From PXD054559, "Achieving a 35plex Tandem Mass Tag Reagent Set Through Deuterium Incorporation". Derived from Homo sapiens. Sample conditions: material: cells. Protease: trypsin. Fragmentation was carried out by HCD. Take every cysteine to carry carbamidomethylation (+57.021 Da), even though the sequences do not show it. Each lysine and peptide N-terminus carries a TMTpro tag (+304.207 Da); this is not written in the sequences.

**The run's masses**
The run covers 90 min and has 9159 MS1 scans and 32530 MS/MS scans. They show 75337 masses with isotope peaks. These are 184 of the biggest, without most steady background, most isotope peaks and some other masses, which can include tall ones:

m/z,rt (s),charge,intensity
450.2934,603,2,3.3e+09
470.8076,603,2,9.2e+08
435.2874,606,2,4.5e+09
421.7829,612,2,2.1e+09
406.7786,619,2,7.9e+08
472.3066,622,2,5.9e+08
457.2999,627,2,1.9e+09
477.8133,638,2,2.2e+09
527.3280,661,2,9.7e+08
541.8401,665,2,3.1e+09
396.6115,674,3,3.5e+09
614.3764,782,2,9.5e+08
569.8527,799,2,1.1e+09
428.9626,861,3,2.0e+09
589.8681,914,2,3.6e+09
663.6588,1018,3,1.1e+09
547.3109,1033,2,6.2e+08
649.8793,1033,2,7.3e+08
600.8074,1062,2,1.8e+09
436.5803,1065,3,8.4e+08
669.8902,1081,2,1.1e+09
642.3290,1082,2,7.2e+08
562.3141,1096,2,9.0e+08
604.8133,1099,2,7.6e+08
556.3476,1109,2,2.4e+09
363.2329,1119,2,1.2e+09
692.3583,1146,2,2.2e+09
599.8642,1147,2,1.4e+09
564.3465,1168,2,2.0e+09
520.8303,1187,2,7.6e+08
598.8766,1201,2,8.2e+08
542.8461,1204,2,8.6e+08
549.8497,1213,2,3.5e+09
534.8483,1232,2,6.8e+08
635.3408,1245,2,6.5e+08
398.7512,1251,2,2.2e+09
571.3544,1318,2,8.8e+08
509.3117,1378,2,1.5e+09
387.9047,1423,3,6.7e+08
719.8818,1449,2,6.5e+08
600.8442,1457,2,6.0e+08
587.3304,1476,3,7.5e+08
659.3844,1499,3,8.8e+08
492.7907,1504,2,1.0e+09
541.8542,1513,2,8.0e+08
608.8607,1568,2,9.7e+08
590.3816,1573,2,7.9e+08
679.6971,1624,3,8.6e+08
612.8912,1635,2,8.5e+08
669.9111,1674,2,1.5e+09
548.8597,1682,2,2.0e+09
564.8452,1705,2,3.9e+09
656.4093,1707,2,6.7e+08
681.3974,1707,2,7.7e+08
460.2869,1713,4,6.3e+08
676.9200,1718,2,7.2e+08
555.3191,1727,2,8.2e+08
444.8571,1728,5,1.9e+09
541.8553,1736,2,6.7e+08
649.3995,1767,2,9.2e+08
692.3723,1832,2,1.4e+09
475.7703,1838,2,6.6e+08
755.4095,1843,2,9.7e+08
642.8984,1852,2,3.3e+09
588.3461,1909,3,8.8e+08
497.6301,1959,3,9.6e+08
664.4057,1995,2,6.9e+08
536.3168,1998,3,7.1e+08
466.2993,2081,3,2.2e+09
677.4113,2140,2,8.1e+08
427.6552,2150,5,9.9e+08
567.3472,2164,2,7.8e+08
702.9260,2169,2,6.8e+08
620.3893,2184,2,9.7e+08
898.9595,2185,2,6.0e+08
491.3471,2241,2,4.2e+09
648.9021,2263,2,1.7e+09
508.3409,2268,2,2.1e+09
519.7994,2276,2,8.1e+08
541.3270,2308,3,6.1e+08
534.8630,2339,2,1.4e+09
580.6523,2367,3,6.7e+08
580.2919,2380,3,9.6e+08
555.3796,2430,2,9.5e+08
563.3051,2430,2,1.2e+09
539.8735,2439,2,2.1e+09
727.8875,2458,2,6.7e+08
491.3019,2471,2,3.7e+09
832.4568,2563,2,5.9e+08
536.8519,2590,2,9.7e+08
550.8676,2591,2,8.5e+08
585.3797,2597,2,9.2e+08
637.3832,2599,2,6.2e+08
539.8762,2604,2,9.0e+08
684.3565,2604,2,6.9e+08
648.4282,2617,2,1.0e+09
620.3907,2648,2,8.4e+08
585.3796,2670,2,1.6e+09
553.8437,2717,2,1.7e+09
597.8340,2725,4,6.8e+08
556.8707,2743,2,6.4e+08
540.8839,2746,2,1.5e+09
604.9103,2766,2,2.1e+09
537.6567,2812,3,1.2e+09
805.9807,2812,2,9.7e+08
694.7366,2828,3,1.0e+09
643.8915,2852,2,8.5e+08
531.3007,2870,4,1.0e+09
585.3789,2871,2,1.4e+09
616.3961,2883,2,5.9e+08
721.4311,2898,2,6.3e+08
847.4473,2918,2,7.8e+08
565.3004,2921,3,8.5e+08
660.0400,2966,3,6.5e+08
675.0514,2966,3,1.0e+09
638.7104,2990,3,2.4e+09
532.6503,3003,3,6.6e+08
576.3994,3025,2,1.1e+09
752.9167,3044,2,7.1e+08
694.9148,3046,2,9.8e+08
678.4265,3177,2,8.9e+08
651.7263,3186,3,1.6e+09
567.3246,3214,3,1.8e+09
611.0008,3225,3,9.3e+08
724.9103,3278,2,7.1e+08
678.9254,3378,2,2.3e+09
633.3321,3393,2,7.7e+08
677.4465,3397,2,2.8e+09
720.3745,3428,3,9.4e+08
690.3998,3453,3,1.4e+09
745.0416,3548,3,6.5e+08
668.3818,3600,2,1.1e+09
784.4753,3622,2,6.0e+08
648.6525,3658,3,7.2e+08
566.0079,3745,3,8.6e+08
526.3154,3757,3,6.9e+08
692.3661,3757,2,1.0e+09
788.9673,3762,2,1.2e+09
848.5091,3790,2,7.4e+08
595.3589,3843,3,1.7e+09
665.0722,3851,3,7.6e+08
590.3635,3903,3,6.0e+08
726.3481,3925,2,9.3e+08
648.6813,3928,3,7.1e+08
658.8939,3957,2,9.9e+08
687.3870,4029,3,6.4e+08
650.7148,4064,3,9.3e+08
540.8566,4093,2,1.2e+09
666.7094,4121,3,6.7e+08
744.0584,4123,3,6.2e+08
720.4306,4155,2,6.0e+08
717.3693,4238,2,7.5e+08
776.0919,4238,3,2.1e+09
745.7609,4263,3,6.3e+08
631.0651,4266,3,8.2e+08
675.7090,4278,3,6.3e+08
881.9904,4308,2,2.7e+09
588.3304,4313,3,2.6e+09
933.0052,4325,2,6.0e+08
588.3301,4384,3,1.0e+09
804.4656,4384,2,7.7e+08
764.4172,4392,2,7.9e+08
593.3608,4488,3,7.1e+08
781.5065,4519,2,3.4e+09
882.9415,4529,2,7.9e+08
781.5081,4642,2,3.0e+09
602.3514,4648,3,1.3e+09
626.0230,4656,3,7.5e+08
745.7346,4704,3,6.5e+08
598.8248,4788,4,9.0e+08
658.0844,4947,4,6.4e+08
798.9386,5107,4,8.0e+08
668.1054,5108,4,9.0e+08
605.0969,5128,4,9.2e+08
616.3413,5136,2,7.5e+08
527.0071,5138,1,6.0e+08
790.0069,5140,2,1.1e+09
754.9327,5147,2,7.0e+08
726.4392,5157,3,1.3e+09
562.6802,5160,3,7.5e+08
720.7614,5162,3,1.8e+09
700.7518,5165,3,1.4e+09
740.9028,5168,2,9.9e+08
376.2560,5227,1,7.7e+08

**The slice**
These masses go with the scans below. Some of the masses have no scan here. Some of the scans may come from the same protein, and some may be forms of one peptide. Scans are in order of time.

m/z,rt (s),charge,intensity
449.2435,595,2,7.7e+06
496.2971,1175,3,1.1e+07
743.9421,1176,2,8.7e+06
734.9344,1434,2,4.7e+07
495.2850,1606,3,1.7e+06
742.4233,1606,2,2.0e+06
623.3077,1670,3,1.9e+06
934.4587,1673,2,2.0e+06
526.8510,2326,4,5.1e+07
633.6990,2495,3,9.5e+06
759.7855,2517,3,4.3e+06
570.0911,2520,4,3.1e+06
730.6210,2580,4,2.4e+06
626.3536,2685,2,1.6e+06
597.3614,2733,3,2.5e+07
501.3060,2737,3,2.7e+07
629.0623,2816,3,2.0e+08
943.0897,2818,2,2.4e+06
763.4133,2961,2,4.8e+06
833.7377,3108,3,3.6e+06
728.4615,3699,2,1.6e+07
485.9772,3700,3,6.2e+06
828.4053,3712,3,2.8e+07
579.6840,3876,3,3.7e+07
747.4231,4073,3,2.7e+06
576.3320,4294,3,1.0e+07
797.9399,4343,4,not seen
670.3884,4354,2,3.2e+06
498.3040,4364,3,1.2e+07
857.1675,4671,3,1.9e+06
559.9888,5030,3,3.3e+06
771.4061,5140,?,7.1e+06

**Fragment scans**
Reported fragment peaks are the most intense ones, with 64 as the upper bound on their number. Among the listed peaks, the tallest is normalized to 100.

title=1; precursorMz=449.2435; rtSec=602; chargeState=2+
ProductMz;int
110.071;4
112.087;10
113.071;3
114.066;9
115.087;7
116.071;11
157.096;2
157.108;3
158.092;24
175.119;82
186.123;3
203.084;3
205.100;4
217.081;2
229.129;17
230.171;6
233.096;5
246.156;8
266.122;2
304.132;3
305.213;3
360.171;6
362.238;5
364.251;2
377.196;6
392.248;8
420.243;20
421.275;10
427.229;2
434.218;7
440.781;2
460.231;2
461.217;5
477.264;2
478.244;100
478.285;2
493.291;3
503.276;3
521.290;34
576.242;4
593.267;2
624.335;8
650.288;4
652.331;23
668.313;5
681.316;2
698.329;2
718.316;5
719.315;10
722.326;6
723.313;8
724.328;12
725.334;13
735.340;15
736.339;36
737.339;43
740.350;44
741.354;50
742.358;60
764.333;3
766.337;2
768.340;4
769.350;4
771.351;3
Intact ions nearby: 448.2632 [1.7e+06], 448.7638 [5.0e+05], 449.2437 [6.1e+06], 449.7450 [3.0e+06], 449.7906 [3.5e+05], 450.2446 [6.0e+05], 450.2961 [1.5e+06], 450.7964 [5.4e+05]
Assignment: unknown

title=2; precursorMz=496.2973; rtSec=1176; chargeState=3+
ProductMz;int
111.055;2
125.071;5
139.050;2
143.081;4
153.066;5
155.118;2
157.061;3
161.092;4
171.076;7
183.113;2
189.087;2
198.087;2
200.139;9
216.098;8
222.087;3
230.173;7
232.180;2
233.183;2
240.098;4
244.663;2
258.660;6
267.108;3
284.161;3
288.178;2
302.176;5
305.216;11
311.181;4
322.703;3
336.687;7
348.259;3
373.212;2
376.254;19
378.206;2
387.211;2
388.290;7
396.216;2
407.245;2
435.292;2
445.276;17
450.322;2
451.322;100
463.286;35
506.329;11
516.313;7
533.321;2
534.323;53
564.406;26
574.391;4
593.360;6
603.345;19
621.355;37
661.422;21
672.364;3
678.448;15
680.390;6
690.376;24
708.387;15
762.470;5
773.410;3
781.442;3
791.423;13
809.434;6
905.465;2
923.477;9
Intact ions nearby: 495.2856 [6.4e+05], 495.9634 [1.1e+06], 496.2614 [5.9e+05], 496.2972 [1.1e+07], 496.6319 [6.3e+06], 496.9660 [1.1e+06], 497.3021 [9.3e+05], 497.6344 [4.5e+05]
Assignment: ASASSTNLK (confident)
Labelled peaks: internal-ST-CO (161.092); internal-ST-H2O (171.076); internal-ST (189.087); internal-TN-H2O (198.087); internal-TN (216.098); whole tag (305.216); a1 (348.259); b1 (376.254); a2 (435.292); b2-H2O (445.276); y1 (451.322); b2 (463.286); a3 (506.329); b3-H2O (516.313); b3 (534.323); y2 (564.406); a4 (593.360); b4-H2O (603.345); b4 (621.355); y3-NH3 (661.422); y3 (678.448); a5 (680.390); b5-H2O (690.376); b5 (708.387); y4-NH3 (762.470); a6 (781.442); b6-H2O (791.423); b6 (809.434); b7-H2O (905.465); b7 (923.477)

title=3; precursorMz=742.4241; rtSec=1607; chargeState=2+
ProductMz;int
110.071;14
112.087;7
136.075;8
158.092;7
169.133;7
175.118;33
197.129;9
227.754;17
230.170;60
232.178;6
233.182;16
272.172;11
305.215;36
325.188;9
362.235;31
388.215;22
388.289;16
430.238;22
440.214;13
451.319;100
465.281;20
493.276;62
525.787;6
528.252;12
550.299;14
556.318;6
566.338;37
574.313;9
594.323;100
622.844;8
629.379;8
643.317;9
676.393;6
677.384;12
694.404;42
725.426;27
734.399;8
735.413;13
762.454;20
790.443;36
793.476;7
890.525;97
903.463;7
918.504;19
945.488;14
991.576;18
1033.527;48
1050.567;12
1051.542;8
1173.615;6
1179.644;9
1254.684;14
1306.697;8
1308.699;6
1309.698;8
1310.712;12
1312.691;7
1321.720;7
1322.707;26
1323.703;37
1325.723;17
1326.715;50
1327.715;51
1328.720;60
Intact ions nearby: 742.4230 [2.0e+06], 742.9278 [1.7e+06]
Assignment: GMTPVQDK (confident)
Labelled peaks: internal-PV-CO (169.133); internal-PV (197.129); whole tag (305.215); internal-PVQ (325.188); b1 (362.235); internal-PVQD (440.214); y1 (451.319); a2 (465.281); b2 (493.276); b3 (594.323); y3-H2O (676.393); y3-NH3 (677.384); y3 (694.404); a5 (762.454); b5 (790.443); y4 (793.476); y5 (890.525); b6 (918.504); y6 (991.576); b7 (1033.527)

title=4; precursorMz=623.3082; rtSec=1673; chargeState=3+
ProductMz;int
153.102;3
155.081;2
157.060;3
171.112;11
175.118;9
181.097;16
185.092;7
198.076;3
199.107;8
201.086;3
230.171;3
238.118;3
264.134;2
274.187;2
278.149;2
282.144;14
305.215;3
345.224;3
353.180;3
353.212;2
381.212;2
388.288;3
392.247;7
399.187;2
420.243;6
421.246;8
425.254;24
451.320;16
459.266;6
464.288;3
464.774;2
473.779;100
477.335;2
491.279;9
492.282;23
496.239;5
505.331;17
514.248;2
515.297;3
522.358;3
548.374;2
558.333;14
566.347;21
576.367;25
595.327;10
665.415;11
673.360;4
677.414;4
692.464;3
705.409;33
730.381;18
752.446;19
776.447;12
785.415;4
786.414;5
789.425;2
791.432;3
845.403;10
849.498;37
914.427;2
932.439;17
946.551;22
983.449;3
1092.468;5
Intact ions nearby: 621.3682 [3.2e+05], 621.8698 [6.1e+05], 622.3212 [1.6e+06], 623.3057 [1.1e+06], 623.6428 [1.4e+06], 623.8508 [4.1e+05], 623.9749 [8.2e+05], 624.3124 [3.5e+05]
Assignment: SLAEACSDGDVNAVR (confident)
Labelled peaks: y1 (175.118); y2 (274.187); whole tag (305.215); y3 (345.224); b1 (392.247); y4 (459.266); a2 (477.335); b2 (505.331); a3 (548.374); y5 (558.333); b3 (576.367); y6 (673.360); a4 (677.414); b4 (705.409); y7 (730.381); b5 (776.447); y8 (845.403); y9-H2O (914.427); y9 (932.439); y10 (1092.468)

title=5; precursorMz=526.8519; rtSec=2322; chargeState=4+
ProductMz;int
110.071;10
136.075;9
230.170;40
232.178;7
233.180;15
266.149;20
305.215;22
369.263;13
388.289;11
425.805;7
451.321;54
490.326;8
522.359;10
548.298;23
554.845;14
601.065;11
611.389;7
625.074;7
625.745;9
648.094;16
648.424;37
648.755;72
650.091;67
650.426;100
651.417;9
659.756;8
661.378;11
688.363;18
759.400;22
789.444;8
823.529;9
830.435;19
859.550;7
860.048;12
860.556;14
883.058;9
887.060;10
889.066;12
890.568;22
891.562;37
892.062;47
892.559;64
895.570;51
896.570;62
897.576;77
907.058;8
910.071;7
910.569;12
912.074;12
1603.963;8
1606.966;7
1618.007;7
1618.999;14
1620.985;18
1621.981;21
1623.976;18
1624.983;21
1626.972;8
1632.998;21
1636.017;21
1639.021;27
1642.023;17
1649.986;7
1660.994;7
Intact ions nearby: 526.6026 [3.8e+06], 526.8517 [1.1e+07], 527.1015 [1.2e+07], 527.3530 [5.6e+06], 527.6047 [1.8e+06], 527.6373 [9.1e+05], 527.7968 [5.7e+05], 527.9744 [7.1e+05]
Assignment: KIEELKK (possible); KLEEIKK (unlikely)
The sequence fits with Ile and with Leu.
Labelled peaks for the first candidate: whole tag (305.215); b1^2+ (369.263); b2^2+ (425.805); y1 (451.321); b3^2+ (490.326); b4^2+ (554.845); b5^2+ (611.389)

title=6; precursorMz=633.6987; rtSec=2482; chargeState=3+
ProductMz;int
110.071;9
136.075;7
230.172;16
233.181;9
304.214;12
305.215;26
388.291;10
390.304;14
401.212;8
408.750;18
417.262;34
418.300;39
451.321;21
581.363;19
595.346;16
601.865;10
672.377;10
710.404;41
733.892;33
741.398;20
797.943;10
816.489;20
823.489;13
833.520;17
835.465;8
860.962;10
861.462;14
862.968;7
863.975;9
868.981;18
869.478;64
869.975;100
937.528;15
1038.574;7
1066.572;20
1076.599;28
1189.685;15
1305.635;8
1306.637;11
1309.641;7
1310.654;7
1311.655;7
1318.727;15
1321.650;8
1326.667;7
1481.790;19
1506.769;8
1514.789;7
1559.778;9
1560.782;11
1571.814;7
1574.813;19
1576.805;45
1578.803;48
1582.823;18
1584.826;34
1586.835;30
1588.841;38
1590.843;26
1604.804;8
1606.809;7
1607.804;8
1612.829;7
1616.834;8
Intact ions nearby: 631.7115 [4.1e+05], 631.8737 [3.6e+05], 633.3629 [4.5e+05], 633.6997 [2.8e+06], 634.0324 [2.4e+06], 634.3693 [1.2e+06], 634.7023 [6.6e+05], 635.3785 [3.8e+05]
Assignment: LYELGGEPERK (confident)
Labelled peaks: imm Y (136.075); y2^2+ (304.214); whole tag (305.215); a1 (390.304); y4-NH3^2+ (408.750); y4^2+ (417.262); b1 (418.300); y1 (451.321); b2 (581.363); y8^2+ (595.346); b3 (710.404); y10^2+ (741.398); y4-NH3 (816.489); b4 (823.489); y4 (833.520); b6 (937.528); a7 (1038.574); b7 (1066.572); y7 (1076.599); y8 (1189.685); y9 (1318.727); y10 (1481.790)

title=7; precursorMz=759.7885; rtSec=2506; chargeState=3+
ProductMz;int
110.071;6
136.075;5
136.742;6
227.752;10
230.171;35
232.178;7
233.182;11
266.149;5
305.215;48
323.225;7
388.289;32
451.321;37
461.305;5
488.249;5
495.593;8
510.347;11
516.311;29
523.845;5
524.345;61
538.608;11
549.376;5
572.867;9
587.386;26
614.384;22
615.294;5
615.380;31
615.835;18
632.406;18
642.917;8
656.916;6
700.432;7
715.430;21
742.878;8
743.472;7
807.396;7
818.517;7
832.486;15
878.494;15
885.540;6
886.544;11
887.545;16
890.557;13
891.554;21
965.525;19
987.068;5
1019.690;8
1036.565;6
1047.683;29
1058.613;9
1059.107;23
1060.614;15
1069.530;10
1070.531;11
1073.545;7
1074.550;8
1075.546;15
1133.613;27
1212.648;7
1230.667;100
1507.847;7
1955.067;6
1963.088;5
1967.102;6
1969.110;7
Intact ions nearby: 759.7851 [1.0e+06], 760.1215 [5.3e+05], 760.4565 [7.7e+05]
Assignment: PNVKPPASYTYK (confident)
Labelled peaks: imm Y (136.075); internal-PPA (266.149); whole tag (305.215); y1 (451.321); b2 (516.311); b4^2+ (524.345); b5^2+ (572.867); a3 (587.386); y2 (614.384); b3 (615.380); y8^2+ (615.835); b7^2+ (656.916); b8^2+ (700.432); y3 (715.430); internal-NVKP (743.472); b10^2+ (832.486); y4 (878.494); y5 (965.525); a4 (1019.690); y6 (1036.565); b4 (1047.683); y7 (1133.613); y8-H2O (1212.648); y8 (1230.667)

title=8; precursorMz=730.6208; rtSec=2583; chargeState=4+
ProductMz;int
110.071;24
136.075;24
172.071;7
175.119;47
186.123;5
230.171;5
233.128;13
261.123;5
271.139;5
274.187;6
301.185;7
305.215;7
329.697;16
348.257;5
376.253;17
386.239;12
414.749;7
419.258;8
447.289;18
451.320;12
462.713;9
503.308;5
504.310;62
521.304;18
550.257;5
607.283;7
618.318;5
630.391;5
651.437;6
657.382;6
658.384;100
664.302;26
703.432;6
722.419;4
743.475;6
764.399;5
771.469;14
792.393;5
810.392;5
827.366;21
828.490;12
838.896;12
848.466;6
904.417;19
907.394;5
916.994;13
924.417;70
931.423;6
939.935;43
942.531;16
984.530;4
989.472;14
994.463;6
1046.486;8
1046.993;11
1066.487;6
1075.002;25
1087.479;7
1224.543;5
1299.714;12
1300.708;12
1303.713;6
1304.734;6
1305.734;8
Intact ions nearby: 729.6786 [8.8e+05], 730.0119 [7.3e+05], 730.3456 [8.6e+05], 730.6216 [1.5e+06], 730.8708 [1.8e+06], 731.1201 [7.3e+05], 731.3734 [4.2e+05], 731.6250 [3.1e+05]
Assignment: AAGPGLGNVAMGPR[+14.0157]QHYPYGGPYDR (probable)
Labelled peaks: imm H (110.071); imm Y (136.075); internal-GN (172.071); y1 (175.119); internal-YP-CO (233.128); internal-YP (261.123); internal-GNV (271.139); whole tag (305.215); a1 (348.257); b1 (376.253); b2 (447.289); y8^2+ (462.713); b3 (504.310); y4 (550.257); y5 (607.283); a5 (630.391); b5 (658.384); y6 (664.302); a6 (743.475); b6 (771.469); y13^2+ (810.392); y7 (827.366); b7 (828.490); y14^2+ (838.896); b15^2+ (848.466); y15^2+ (904.417); y8-NH3 (907.394); b16^2+ (916.994); y8 (924.417); y16-NH3^2+ (931.423); y16^2+ (939.935); b8 (942.531); y17^2+ (989.472); y18^2+ (1046.486); y18^2+ M+1 (1046.993); y19-NH3^2+ (1066.487); y19^2+ (1075.002); y9 (1087.479); y10 (1224.543); b12 (1300.708)

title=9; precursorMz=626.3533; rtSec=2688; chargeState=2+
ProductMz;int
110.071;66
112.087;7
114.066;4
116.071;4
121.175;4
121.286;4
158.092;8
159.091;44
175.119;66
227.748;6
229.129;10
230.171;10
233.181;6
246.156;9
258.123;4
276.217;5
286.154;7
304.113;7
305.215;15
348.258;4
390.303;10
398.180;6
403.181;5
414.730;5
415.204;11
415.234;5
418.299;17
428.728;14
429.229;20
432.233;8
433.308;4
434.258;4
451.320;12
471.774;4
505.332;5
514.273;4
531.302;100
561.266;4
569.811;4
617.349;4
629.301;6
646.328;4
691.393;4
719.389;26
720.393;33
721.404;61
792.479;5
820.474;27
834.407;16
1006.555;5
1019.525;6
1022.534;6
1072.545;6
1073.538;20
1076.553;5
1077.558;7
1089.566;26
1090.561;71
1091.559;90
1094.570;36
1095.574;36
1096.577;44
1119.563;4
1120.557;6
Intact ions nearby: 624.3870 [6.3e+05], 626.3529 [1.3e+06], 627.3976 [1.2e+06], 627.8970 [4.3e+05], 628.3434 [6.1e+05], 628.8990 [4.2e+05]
Assignment: ISTDVWAR (confident)
Labelled peaks: imm R-NH3 (112.087); y1-NH3 (158.092); imm W (159.091); y1 (175.119); y2-NH3 (229.129); y2 (246.156); internal-STD (304.113); whole tag (305.215); a1 (390.303); internal-STDV (403.181); y3-NH3 (415.204); b1 (418.299); y3 (432.233); b2 (505.332); y4-NH3 (514.273); y4 (531.302); prec-H2O^2+ (617.349); y5-NH3 (629.301); y5 (646.328); b4 (721.404); a5 (792.479); b5 (820.474); y7 (834.407); b6 (1006.555)

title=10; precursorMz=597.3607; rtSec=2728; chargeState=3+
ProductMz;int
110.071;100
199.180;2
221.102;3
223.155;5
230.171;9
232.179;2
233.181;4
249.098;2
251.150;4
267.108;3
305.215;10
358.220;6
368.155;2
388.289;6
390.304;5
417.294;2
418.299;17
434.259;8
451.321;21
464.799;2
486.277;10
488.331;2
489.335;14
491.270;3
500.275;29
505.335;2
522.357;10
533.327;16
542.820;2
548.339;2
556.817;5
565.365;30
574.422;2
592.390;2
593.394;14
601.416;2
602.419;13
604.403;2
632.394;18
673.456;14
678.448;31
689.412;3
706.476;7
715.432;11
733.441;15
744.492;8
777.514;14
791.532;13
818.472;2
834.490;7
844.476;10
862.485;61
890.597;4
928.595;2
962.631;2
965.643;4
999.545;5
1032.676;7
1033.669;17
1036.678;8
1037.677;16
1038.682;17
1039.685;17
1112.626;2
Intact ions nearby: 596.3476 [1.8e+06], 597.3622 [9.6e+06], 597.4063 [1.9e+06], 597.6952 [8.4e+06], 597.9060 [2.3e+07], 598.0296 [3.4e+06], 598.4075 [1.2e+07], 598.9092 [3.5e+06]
Assignment: EVVTEHLINK (confident)
Labelled peaks: imm H (110.071); internal-HL-CO (223.155); internal-EH-H2O (249.098); internal-HL (251.150); internal-EH (267.108); whole tag (305.215); internal-TEH (368.155); b1 (434.259); y1 (451.321); y5^2+ (464.799); b6-H2O^2+ (491.270); b6^2+ (500.275); a2 (505.335); b2 (533.327); y2-NH3 (548.339); b7^2+ (556.817); y2 (565.365); a3 (604.403); b3 (632.394); y3 (678.448); b4-H2O (715.432); b4 (733.441); y4 (791.532); a5 (834.490); b5-H2O (844.476); b5 (862.485); y5 (928.595); b6 (999.545); b7 (1112.626)

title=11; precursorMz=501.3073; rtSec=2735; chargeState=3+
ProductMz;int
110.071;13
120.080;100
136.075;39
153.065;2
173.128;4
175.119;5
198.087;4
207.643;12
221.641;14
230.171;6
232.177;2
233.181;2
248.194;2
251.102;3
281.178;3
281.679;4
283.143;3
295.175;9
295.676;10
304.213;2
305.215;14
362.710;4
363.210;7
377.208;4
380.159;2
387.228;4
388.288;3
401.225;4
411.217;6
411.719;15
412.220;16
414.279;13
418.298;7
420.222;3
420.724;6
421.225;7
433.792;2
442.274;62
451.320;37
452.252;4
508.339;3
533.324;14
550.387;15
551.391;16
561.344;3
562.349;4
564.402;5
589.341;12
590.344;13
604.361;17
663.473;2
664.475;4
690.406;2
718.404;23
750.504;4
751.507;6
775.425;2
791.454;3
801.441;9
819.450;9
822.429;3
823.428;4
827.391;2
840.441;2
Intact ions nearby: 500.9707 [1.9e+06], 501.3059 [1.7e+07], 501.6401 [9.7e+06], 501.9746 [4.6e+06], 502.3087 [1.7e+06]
Assignment: HFYSLVK (confident)
Labelled peaks: imm H (110.071); imm F (120.080); imm Y (136.075); b1^2+ (221.641); internal-YS (251.102); b2^2+ (295.175); whole tag (305.215); b4-H2O^2+ (411.217); a1 (414.279); b4^2+ (420.222); b1 (442.274); y1 (451.320); y2 (550.387); a2 (561.344); b2 (589.341); y3 (663.473); y4 (750.504)

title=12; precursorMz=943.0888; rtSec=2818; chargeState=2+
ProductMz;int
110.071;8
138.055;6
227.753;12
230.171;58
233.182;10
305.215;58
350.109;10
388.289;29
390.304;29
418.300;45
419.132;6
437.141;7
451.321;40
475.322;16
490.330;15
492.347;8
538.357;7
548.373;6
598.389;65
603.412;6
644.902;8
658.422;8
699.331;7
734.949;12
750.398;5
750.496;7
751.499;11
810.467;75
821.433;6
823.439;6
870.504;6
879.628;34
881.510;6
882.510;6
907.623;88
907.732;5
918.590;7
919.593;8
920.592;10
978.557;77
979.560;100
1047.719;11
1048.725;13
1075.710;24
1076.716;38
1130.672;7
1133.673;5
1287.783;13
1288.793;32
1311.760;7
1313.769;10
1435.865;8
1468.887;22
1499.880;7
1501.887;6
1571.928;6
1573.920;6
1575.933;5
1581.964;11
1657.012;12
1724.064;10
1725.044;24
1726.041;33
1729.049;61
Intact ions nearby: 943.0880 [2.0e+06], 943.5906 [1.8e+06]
Assignment: IGKPAPDFK (confident)
Labelled peaks: whole tag (305.215); a1 (390.304); b1 (418.300); y1 (451.321); b2 (475.322); b5^2+ (538.357); y2 (598.389); internal-GKPA (658.422); y4 (810.467); a3 (879.628); y5 (881.510); y5 M+1 (882.510); b3 (907.623); y6 (978.557); a5 (1047.719); a5 M+1 (1048.725); b5 (1075.710); b7 (1287.783)

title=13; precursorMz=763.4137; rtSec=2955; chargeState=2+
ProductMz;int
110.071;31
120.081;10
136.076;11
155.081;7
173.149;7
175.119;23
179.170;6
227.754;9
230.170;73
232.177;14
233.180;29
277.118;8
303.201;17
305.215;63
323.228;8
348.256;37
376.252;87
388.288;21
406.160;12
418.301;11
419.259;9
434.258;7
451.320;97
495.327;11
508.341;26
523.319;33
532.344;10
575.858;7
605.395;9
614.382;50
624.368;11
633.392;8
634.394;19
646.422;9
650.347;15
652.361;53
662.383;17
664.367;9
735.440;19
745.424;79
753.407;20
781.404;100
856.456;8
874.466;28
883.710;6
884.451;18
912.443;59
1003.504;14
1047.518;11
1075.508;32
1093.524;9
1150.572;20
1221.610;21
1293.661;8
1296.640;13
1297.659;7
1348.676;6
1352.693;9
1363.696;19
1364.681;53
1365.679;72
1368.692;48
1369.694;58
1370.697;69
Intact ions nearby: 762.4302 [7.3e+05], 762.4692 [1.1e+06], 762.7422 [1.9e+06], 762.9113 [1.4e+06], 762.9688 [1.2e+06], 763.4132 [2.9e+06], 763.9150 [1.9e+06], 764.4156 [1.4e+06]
Assignment: AFEEMYK (confident)
Labelled peaks: imm F (120.081); imm Y (136.076); internal-FE (277.118); whole tag (305.215); a1 (348.256); b1 (376.252); internal-FEE (406.160); y1 (451.320); a2 (495.327); b2 (523.319); y2 (614.382); a3 (624.368); b3 (652.361); y3 (745.424); a4 (753.407); b4 (781.404); y4-H2O (856.456); y4 (874.466); a5 (884.451); b5 (912.443); y5 (1003.504); a6 (1047.518); b6 (1075.508); y6 (1150.572)

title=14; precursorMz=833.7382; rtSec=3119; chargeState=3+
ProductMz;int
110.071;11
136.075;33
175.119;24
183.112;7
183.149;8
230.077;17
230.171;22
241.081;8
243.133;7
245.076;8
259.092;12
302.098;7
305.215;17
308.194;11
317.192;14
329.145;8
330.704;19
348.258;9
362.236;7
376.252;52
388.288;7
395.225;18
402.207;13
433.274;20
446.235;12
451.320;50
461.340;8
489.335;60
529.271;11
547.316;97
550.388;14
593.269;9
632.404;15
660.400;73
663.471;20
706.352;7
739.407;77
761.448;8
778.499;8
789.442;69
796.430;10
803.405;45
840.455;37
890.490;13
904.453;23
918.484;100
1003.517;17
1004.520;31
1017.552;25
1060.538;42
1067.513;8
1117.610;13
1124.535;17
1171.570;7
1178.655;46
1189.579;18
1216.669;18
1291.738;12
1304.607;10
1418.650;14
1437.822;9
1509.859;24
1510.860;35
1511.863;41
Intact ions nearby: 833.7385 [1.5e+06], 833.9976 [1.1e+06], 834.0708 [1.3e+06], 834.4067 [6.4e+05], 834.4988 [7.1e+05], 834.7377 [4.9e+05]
Assignment: GANLEEVNDEGYTPLM[+15.9949]EAAR (confident)
Labelled peaks: imm Y (136.075); y1 (175.119); internal-DEG (302.098); whole tag (305.215); y3 (317.192); internal-VND (329.145); b1 (362.236); y7^2+ (402.207); b2 (433.274); y4 (446.235); y5-CH4SO (529.271); b3 (547.316); y5 (593.269); a4 (632.404); b4 (660.400); y6 (706.352); y7-CH4SO (739.407); a5 (761.448); b5 (789.442); y7 (803.405); y8-CH4SO (840.455); a6 (890.490); y8 (904.453); b6 (918.484); y9-CH4SO (1003.517); b7 (1017.552); y10-CH4SO (1060.538); y9 (1067.513); y10 (1124.535); y11-CH4SO (1189.579); y12-CH4SO (1304.607); y13-CH4SO (1418.650)

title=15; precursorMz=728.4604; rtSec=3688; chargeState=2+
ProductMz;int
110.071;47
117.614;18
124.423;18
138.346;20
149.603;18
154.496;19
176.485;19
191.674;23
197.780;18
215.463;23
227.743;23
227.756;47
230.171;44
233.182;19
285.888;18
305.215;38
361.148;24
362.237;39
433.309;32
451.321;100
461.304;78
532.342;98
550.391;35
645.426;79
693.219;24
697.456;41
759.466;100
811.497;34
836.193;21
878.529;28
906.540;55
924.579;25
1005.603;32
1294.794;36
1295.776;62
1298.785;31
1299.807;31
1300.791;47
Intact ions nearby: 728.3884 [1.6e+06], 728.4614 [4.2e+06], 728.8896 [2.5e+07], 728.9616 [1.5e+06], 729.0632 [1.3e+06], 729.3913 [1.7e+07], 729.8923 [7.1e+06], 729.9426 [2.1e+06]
Assignment: GVAINFVK (confident)
Labelled peaks: whole tag (305.215); b1 (362.237); a2 (433.309); y1 (451.321); b2 (461.304); b3 (532.342); y2 (550.391); b4 (645.426); y3 (697.456); b5 (759.466); y4 (811.497); b6 (906.540); y5 (924.579); b7 (1005.603)

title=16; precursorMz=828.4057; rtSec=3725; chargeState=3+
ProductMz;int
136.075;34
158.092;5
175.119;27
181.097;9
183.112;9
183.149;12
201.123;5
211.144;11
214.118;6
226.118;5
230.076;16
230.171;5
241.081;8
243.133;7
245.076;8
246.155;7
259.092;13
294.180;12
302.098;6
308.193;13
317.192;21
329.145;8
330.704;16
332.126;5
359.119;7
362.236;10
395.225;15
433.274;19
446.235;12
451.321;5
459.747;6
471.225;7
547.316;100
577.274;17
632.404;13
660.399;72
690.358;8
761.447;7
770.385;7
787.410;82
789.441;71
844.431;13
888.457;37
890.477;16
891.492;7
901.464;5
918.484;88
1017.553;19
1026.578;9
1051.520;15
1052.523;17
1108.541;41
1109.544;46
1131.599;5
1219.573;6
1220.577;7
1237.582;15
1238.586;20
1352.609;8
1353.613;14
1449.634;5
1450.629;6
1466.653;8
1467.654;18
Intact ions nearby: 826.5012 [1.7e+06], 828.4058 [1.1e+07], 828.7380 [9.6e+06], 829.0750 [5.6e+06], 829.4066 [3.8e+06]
Relative to scan 14, this peptide measures about 16.00 Da lighter. Recurring here: that scan's b3, b4, b5, b6, b7, y1, y3 and y4. Moved by the same mass: scan 14's y5 to 577.274, y6 to 690.358, y7 to 787.410, y8 to 888.457, y9 to 1051.520.
Assignment: GANLEEVNDEGYTPLMEAAR (confident)
Labelled peaks: imm Y (136.075); y1-NH3 (158.092); y1 (175.119); internal-PL-CO (183.149); internal-PL (211.144); internal-VN (214.118); internal-ND (230.076); internal-EE-H2O (241.081); internal-LE (243.133); internal-DE (245.076); y2 (246.155); internal-EE (259.092); internal-DEG (302.098); y3 (317.192); internal-VND (329.145); internal-MEA (332.126); internal-NDE (359.119); b1 (362.236); b2 (433.274); y4 (446.235); internal-PLME (471.225); b3 (547.316); y5 (577.274); a4 (632.404); b4 (660.399); y6 (690.358); a5 (761.447); y7-NH3 (770.385); y7 (787.410); b5 (789.441); y8 (888.457); b6-NH3 (901.464); b6 (918.484); b7 (1017.553); y9 (1051.520); y9 M+1 (1052.523); y10 (1108.541); y10 M+1 (1109.544); b8 (1131.599); y11-H2O (1219.573); y11-H2O M+1 (1220.577); y11 (1237.582); y11 M+1 (1238.586); y12 (1352.609); y13-NH3 (1449.634); y13-NH3 M+1 (1450.629); y13 (1466.653)

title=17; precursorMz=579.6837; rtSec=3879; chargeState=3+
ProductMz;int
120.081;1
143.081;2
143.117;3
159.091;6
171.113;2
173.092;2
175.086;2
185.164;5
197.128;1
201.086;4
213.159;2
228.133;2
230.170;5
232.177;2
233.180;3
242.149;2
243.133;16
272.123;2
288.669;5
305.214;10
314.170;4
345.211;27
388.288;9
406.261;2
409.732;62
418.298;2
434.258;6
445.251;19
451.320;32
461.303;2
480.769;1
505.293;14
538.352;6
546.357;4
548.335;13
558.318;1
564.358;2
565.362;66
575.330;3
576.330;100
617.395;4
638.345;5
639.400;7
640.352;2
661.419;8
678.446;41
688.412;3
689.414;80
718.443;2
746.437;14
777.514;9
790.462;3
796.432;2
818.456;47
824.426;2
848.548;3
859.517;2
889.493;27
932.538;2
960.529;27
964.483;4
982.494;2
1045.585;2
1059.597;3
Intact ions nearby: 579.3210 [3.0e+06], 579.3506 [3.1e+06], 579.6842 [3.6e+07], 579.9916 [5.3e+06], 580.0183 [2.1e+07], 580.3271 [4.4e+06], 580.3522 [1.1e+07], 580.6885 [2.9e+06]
Assignment: EAALEAAVLNK (confident)
Labelled peaks: internal-AA (143.081); internal-AV-CO (143.117); internal-AV (171.113); internal-EA-CO (173.092); internal-VL-CO (185.164); internal-EA (201.086); internal-VL (213.159); internal-LN (228.133); internal-AAV (242.149); internal-LE (243.133); internal-EAA (272.123); whole tag (305.214); internal-ALE (314.170); a1 (406.261); b1 (434.258); y1 (451.320); b2 (505.293); a3 (548.335); b3-H2O (558.318); y2 (565.362); b3 (576.330); y3-NH3 (661.419); y3 (678.446); b4 (689.414); y4 (777.514); a5 (790.462); b5 (818.456); y5 (848.548); b6 (889.493); a7 (932.538); b7 (960.529); b8 (1059.597)

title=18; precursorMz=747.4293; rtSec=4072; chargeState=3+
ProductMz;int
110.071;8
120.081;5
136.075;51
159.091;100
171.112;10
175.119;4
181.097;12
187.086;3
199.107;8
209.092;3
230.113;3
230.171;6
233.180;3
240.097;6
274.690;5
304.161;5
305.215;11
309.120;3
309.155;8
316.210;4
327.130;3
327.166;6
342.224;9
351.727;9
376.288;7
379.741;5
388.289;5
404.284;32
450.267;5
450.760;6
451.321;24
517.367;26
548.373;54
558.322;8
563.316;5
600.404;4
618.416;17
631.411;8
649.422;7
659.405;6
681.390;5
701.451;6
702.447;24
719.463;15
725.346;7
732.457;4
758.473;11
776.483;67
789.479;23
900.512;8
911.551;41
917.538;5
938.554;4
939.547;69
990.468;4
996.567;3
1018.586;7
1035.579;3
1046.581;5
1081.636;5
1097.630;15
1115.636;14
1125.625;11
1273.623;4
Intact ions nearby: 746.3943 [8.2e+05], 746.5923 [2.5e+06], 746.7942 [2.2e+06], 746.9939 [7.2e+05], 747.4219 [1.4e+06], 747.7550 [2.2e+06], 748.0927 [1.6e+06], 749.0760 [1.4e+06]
Assignment: VLTTGYWPTQSAT[-18.0106]PK (probable)
Labelled peaks: imm Y (136.075); imm W (159.091); internal-PT-CO (171.112); internal-T[-18.0106]P (181.097); internal-PT (199.107); internal-TQ (230.113); y2^2+ (274.690); whole tag (305.215); internal-PTQ-H2O (309.155); y3^2+ (316.210); internal-PTQ (327.166); y4^2+ (351.727); a1 (376.288); b1 (404.284); y6-H2O^2+ (450.267); y6-NH3^2+ (450.760); y1 (451.321); b2 (517.367); y2 (548.373); y8^2+ (558.322); b3-H2O (600.404); b3 (618.416); y3 (631.411); b4-H2O (701.451); y4 (702.447); b4 (719.463); b5-H2O (758.473); b5 (776.483); y5 (789.479); y6-NH3 (900.512); a6 (911.551); y6 (917.538); b6 (939.547); y7 (1018.586); y8-H2O (1097.630); y8 (1115.636); b7 (1125.625)

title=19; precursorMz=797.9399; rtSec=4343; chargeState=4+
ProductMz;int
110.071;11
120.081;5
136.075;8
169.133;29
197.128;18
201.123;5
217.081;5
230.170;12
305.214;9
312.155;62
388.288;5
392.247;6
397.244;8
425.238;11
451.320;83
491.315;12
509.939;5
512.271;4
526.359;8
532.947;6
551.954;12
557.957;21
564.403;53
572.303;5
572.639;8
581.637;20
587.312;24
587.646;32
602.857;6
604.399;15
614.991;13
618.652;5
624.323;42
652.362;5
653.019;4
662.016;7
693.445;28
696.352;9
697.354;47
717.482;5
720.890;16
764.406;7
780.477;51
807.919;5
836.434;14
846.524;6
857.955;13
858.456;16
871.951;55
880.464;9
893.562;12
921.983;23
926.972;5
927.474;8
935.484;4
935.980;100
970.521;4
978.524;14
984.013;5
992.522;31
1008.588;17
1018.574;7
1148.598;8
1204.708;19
Assignment: SVILEGDREHSSGAQIPVDLSELK as its M+1 isotope (confident)
Labelled peaks: imm H (110.071); internal-PV-CO (169.133); internal-PV (197.128); internal-LS (201.123); internal-SE (217.081); whole tag (305.214); internal-PVD (312.155); b1 (392.247); internal-IPVD (425.238); y1 (451.320); b2 (491.315); b11^3+ (509.939); internal-PVDLS (512.271); b13^3+ (557.957); y2 (564.403); b14^3+ (581.637); y8^2+ (602.857); b3 (604.399); b15^3+ (624.323); b9^2+ (652.362); b16^3+ (662.016); y3 (693.445); b4 (717.482); b10^2+ (720.890); b11^2+ (764.406); y4 (780.477); b12^2+ (807.919); b13^2+ (836.434); b5 (846.524); b14^2+ (871.951); y5 (893.562); b15-H2O^2+ (926.972); b15-NH3^2+ (927.474); b15^2+ (935.980); b16-NH3^2+ (984.013); b16^2+ (992.522); y6 (1008.588); b7 (1018.574); y8 (1204.708)

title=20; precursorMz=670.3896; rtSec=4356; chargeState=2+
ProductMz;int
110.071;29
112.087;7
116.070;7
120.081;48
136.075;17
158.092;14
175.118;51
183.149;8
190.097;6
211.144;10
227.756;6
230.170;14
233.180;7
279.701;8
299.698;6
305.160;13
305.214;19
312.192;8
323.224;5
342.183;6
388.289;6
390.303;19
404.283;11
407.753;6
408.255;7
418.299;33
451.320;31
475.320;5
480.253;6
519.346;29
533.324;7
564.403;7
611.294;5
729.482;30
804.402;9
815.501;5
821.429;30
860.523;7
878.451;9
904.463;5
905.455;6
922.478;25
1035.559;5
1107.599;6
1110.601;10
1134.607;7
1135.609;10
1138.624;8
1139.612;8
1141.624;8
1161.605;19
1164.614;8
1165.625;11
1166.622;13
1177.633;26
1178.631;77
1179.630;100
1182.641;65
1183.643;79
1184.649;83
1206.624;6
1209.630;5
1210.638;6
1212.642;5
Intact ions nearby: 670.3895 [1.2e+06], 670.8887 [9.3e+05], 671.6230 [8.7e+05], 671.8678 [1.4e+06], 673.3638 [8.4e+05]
Assignment: ITPLMSAFR (confident)
Labelled peaks: imm R-NH3 (112.087); imm F (120.081); y1-NH3 (158.092); y1 (175.118); y2-NH3 (305.160); whole tag (305.214); internal-TPL (312.192); internal-PLM (342.183); a1 (390.303); b1 (418.299); y4 (480.253); b2 (519.346); y5 (611.294); b4 (729.482); y7-NH3 (804.402); y7 (821.429); b5 (860.523); y8-H2O (904.463); y8-NH3 (905.455); y8 (922.478)

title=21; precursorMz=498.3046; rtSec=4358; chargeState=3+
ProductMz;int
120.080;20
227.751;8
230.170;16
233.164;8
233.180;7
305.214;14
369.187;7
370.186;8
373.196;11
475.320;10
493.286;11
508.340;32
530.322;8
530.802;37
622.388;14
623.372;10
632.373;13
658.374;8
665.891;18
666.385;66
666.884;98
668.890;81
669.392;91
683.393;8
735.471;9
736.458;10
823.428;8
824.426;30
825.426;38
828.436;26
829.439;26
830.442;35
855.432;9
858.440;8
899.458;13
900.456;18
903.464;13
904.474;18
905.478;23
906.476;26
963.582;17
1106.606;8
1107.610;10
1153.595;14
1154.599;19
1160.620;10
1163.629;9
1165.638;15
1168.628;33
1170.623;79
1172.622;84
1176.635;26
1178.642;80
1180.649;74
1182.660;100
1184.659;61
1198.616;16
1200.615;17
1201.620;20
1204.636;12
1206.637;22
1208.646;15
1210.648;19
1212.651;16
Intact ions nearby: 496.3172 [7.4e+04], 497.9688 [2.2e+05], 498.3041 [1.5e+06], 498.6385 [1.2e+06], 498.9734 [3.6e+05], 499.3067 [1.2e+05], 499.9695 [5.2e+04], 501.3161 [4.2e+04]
Assignment: GLFIIDGK and a sodium ion in place of a proton (+21.982 Da), position not fixed by the fragments (unlikely)
Labelled peaks: imm F (120.080); whole tag (305.214); b2 (475.320); y2 (508.340); b3 (622.388); b4 (735.471)

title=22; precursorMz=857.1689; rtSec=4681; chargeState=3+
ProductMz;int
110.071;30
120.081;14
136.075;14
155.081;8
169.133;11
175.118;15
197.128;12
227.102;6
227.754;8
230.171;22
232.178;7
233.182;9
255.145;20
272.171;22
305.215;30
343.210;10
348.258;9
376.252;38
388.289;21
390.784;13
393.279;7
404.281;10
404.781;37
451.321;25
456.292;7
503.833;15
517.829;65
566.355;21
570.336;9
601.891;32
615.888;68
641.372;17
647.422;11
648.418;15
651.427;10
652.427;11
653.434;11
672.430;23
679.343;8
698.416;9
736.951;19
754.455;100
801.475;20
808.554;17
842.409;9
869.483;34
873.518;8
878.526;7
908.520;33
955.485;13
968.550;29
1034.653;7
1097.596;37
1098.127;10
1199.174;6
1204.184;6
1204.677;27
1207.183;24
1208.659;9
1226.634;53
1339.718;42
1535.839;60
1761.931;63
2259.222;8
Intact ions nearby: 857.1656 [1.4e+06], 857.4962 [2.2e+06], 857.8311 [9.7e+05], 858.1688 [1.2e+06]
Assignment: AKPEPVIEEVDLANLAPR (confident)
Labelled peaks: internal-PV-CO (169.133); y1 (175.118); internal-PV (197.128); internal-PE (227.102); y2-NH3 (255.145); y2 (272.171); whole tag (305.215); y3 (343.210); a1 (348.258); b1 (376.252); b2^2+ (404.781); y4 (456.292); b4^2+ (517.829); b5^2+ (566.355); y5 (570.336); b6^2+ (615.888); y6 (641.372); b7^2+ (672.430); b8^2+ (736.951); y7 (754.455); b9^2+ (801.475); b2 (808.554); y8 (869.483); b11^2+ (908.520); y9 (968.550); b4 (1034.653); y10 (1097.596); y11 (1226.634); y12 (1339.718); y14 (1535.839); y16 (1761.931)

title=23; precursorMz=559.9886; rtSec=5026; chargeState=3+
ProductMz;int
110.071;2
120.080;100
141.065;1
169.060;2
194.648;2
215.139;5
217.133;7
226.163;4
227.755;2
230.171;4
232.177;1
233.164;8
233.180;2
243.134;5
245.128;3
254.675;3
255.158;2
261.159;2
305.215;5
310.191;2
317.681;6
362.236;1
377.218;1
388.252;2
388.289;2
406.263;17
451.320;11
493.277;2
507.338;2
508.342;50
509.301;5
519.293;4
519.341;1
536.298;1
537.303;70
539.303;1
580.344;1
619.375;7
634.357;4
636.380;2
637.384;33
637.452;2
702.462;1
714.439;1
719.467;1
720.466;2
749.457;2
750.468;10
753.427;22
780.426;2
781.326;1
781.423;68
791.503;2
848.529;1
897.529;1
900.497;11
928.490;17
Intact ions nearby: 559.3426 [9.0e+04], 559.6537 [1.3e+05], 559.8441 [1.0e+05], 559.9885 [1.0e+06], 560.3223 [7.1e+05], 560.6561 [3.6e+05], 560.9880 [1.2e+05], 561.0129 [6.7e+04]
Assignment: TMPFFLEGK (confident)
Labelled peaks: imm F (120.080); internal-LE-CO (215.139); internal-PF-CO (217.133); y1^2+ (226.163); internal-FL-CO (233.164); internal-LE (243.134); internal-PF (245.128); y2^2+ (254.675); internal-FL (261.159); whole tag (305.215); y3-H2O^2+ (310.191); b1 (406.263); y1 (451.320); y2 (508.342); b2-H2O (519.293); b2 (537.303); y3-H2O (619.375); b3 (634.357); y3 (637.384); y4 (750.468); a4 (753.427); b4 (781.423); y5 (897.529); a5 (900.497); b5 (928.490)

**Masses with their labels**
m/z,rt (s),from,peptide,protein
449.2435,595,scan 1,unknown,-
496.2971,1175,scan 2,ASASSTNLK,CS
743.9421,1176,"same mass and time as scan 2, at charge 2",ASASSTNLK,CS
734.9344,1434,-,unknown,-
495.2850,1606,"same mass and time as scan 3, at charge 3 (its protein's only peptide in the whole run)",GMTPVQDK,ATP7A (rests on one peptide)
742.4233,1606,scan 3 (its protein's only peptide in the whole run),GMTPVQDK,ATP7A (rests on one peptide)
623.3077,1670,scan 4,SLAEACSDGDVNAVR,ANKHD1
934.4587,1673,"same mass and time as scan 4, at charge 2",SLAEACSDGDVNAVR,ANKHD1
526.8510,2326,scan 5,KIEELKK (I or L uncertain),ANKHD1 (or a close relative)
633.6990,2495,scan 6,LYELGGEPERK,ARID1A
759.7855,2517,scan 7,PNVKPPASYTYK,TDRD7
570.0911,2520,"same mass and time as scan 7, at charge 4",PNVKPPASYTYK,TDRD7
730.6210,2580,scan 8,AAGPGLGNVAMGPR[+14.0157]QHYPYGGPYDR,ARID1A
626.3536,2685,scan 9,ISTDVWAR,EIF4A3
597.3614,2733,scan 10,EVVTEHLINK,CUL3
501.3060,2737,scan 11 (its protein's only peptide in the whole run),HFYSLVK,DHTKD1 (rests on one peptide)
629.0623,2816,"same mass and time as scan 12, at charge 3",IGKPAPDFK,PRDX2
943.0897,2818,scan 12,IGKPAPDFK,PRDX2
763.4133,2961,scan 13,AFEEMYK,TDRD7
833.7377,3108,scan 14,GANLEEVNDEGYTPLM[+15.9949]EAAR,ANKHD1
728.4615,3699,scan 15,GVAINFVK,EIF4A3
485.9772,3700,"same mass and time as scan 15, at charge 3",GVAINFVK,EIF4A3
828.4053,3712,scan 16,GANLEEVNDEGYTPLMEAAR,ANKHD1
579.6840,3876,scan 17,EAALEAAVLNK,FAM120A
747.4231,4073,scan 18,VLTTGYWPTQSAT[-18.0106]PK,CUL3
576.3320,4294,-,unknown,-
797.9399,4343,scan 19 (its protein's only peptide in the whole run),SVILEGDREHSSGAQIPVDLSELK as its M+1 isotope,POLA2 (rests on one peptide)
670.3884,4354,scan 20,ITPLMSAFR,ANKHD1
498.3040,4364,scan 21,GLFIIDGK with a sodium ion in place of a proton (+21.982 Da) (unlocalised) (only a guess),"PRDX2, if the peptide is right"
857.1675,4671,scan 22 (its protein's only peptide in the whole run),AKPEPVIEEVDLANLAPR,CCDC12 (rests on one peptide)
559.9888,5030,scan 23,TMPFFLEGK,TDRD7
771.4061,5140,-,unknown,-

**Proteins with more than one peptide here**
- Scans 4, 5, 14, 16 and 20: 4 peptides of Ankyrin repeat and KH domain-containing protein 1 (ANKHD1, Q8IWZ3). These scans cover residues 208-222, 461-480, 816-822 and 1359-1367 of its 2542 residues. 1 of the peptides could also come from a close relative.
- Scans 6 and 8: 2 peptides of AT-rich interactive domain-containing protein 1A (ARID1A, O14497). These scans cover residues 1011-1021 and 1263-1287 of its 2285 residues.
- Scans 7, 13 and 23: 3 peptides of Tudor domain-containing protein 7 (TDRD7, Q8NHU6). These scans cover residues 110-118, 222-233 and 364-370 of its 1098 residues.
- Scans 9 and 15: 2 peptides of Eukaryotic initiation factor 4A-III (EIF4A3, P38919). These scans cover residues 332-339 and 375-382 of its 411 residues.
- Scans 10 and 18: 2 peptides of Cullin-3 (CUL3, Q13618). These scans cover residues 79-88 and 507-521 of its 768 residues.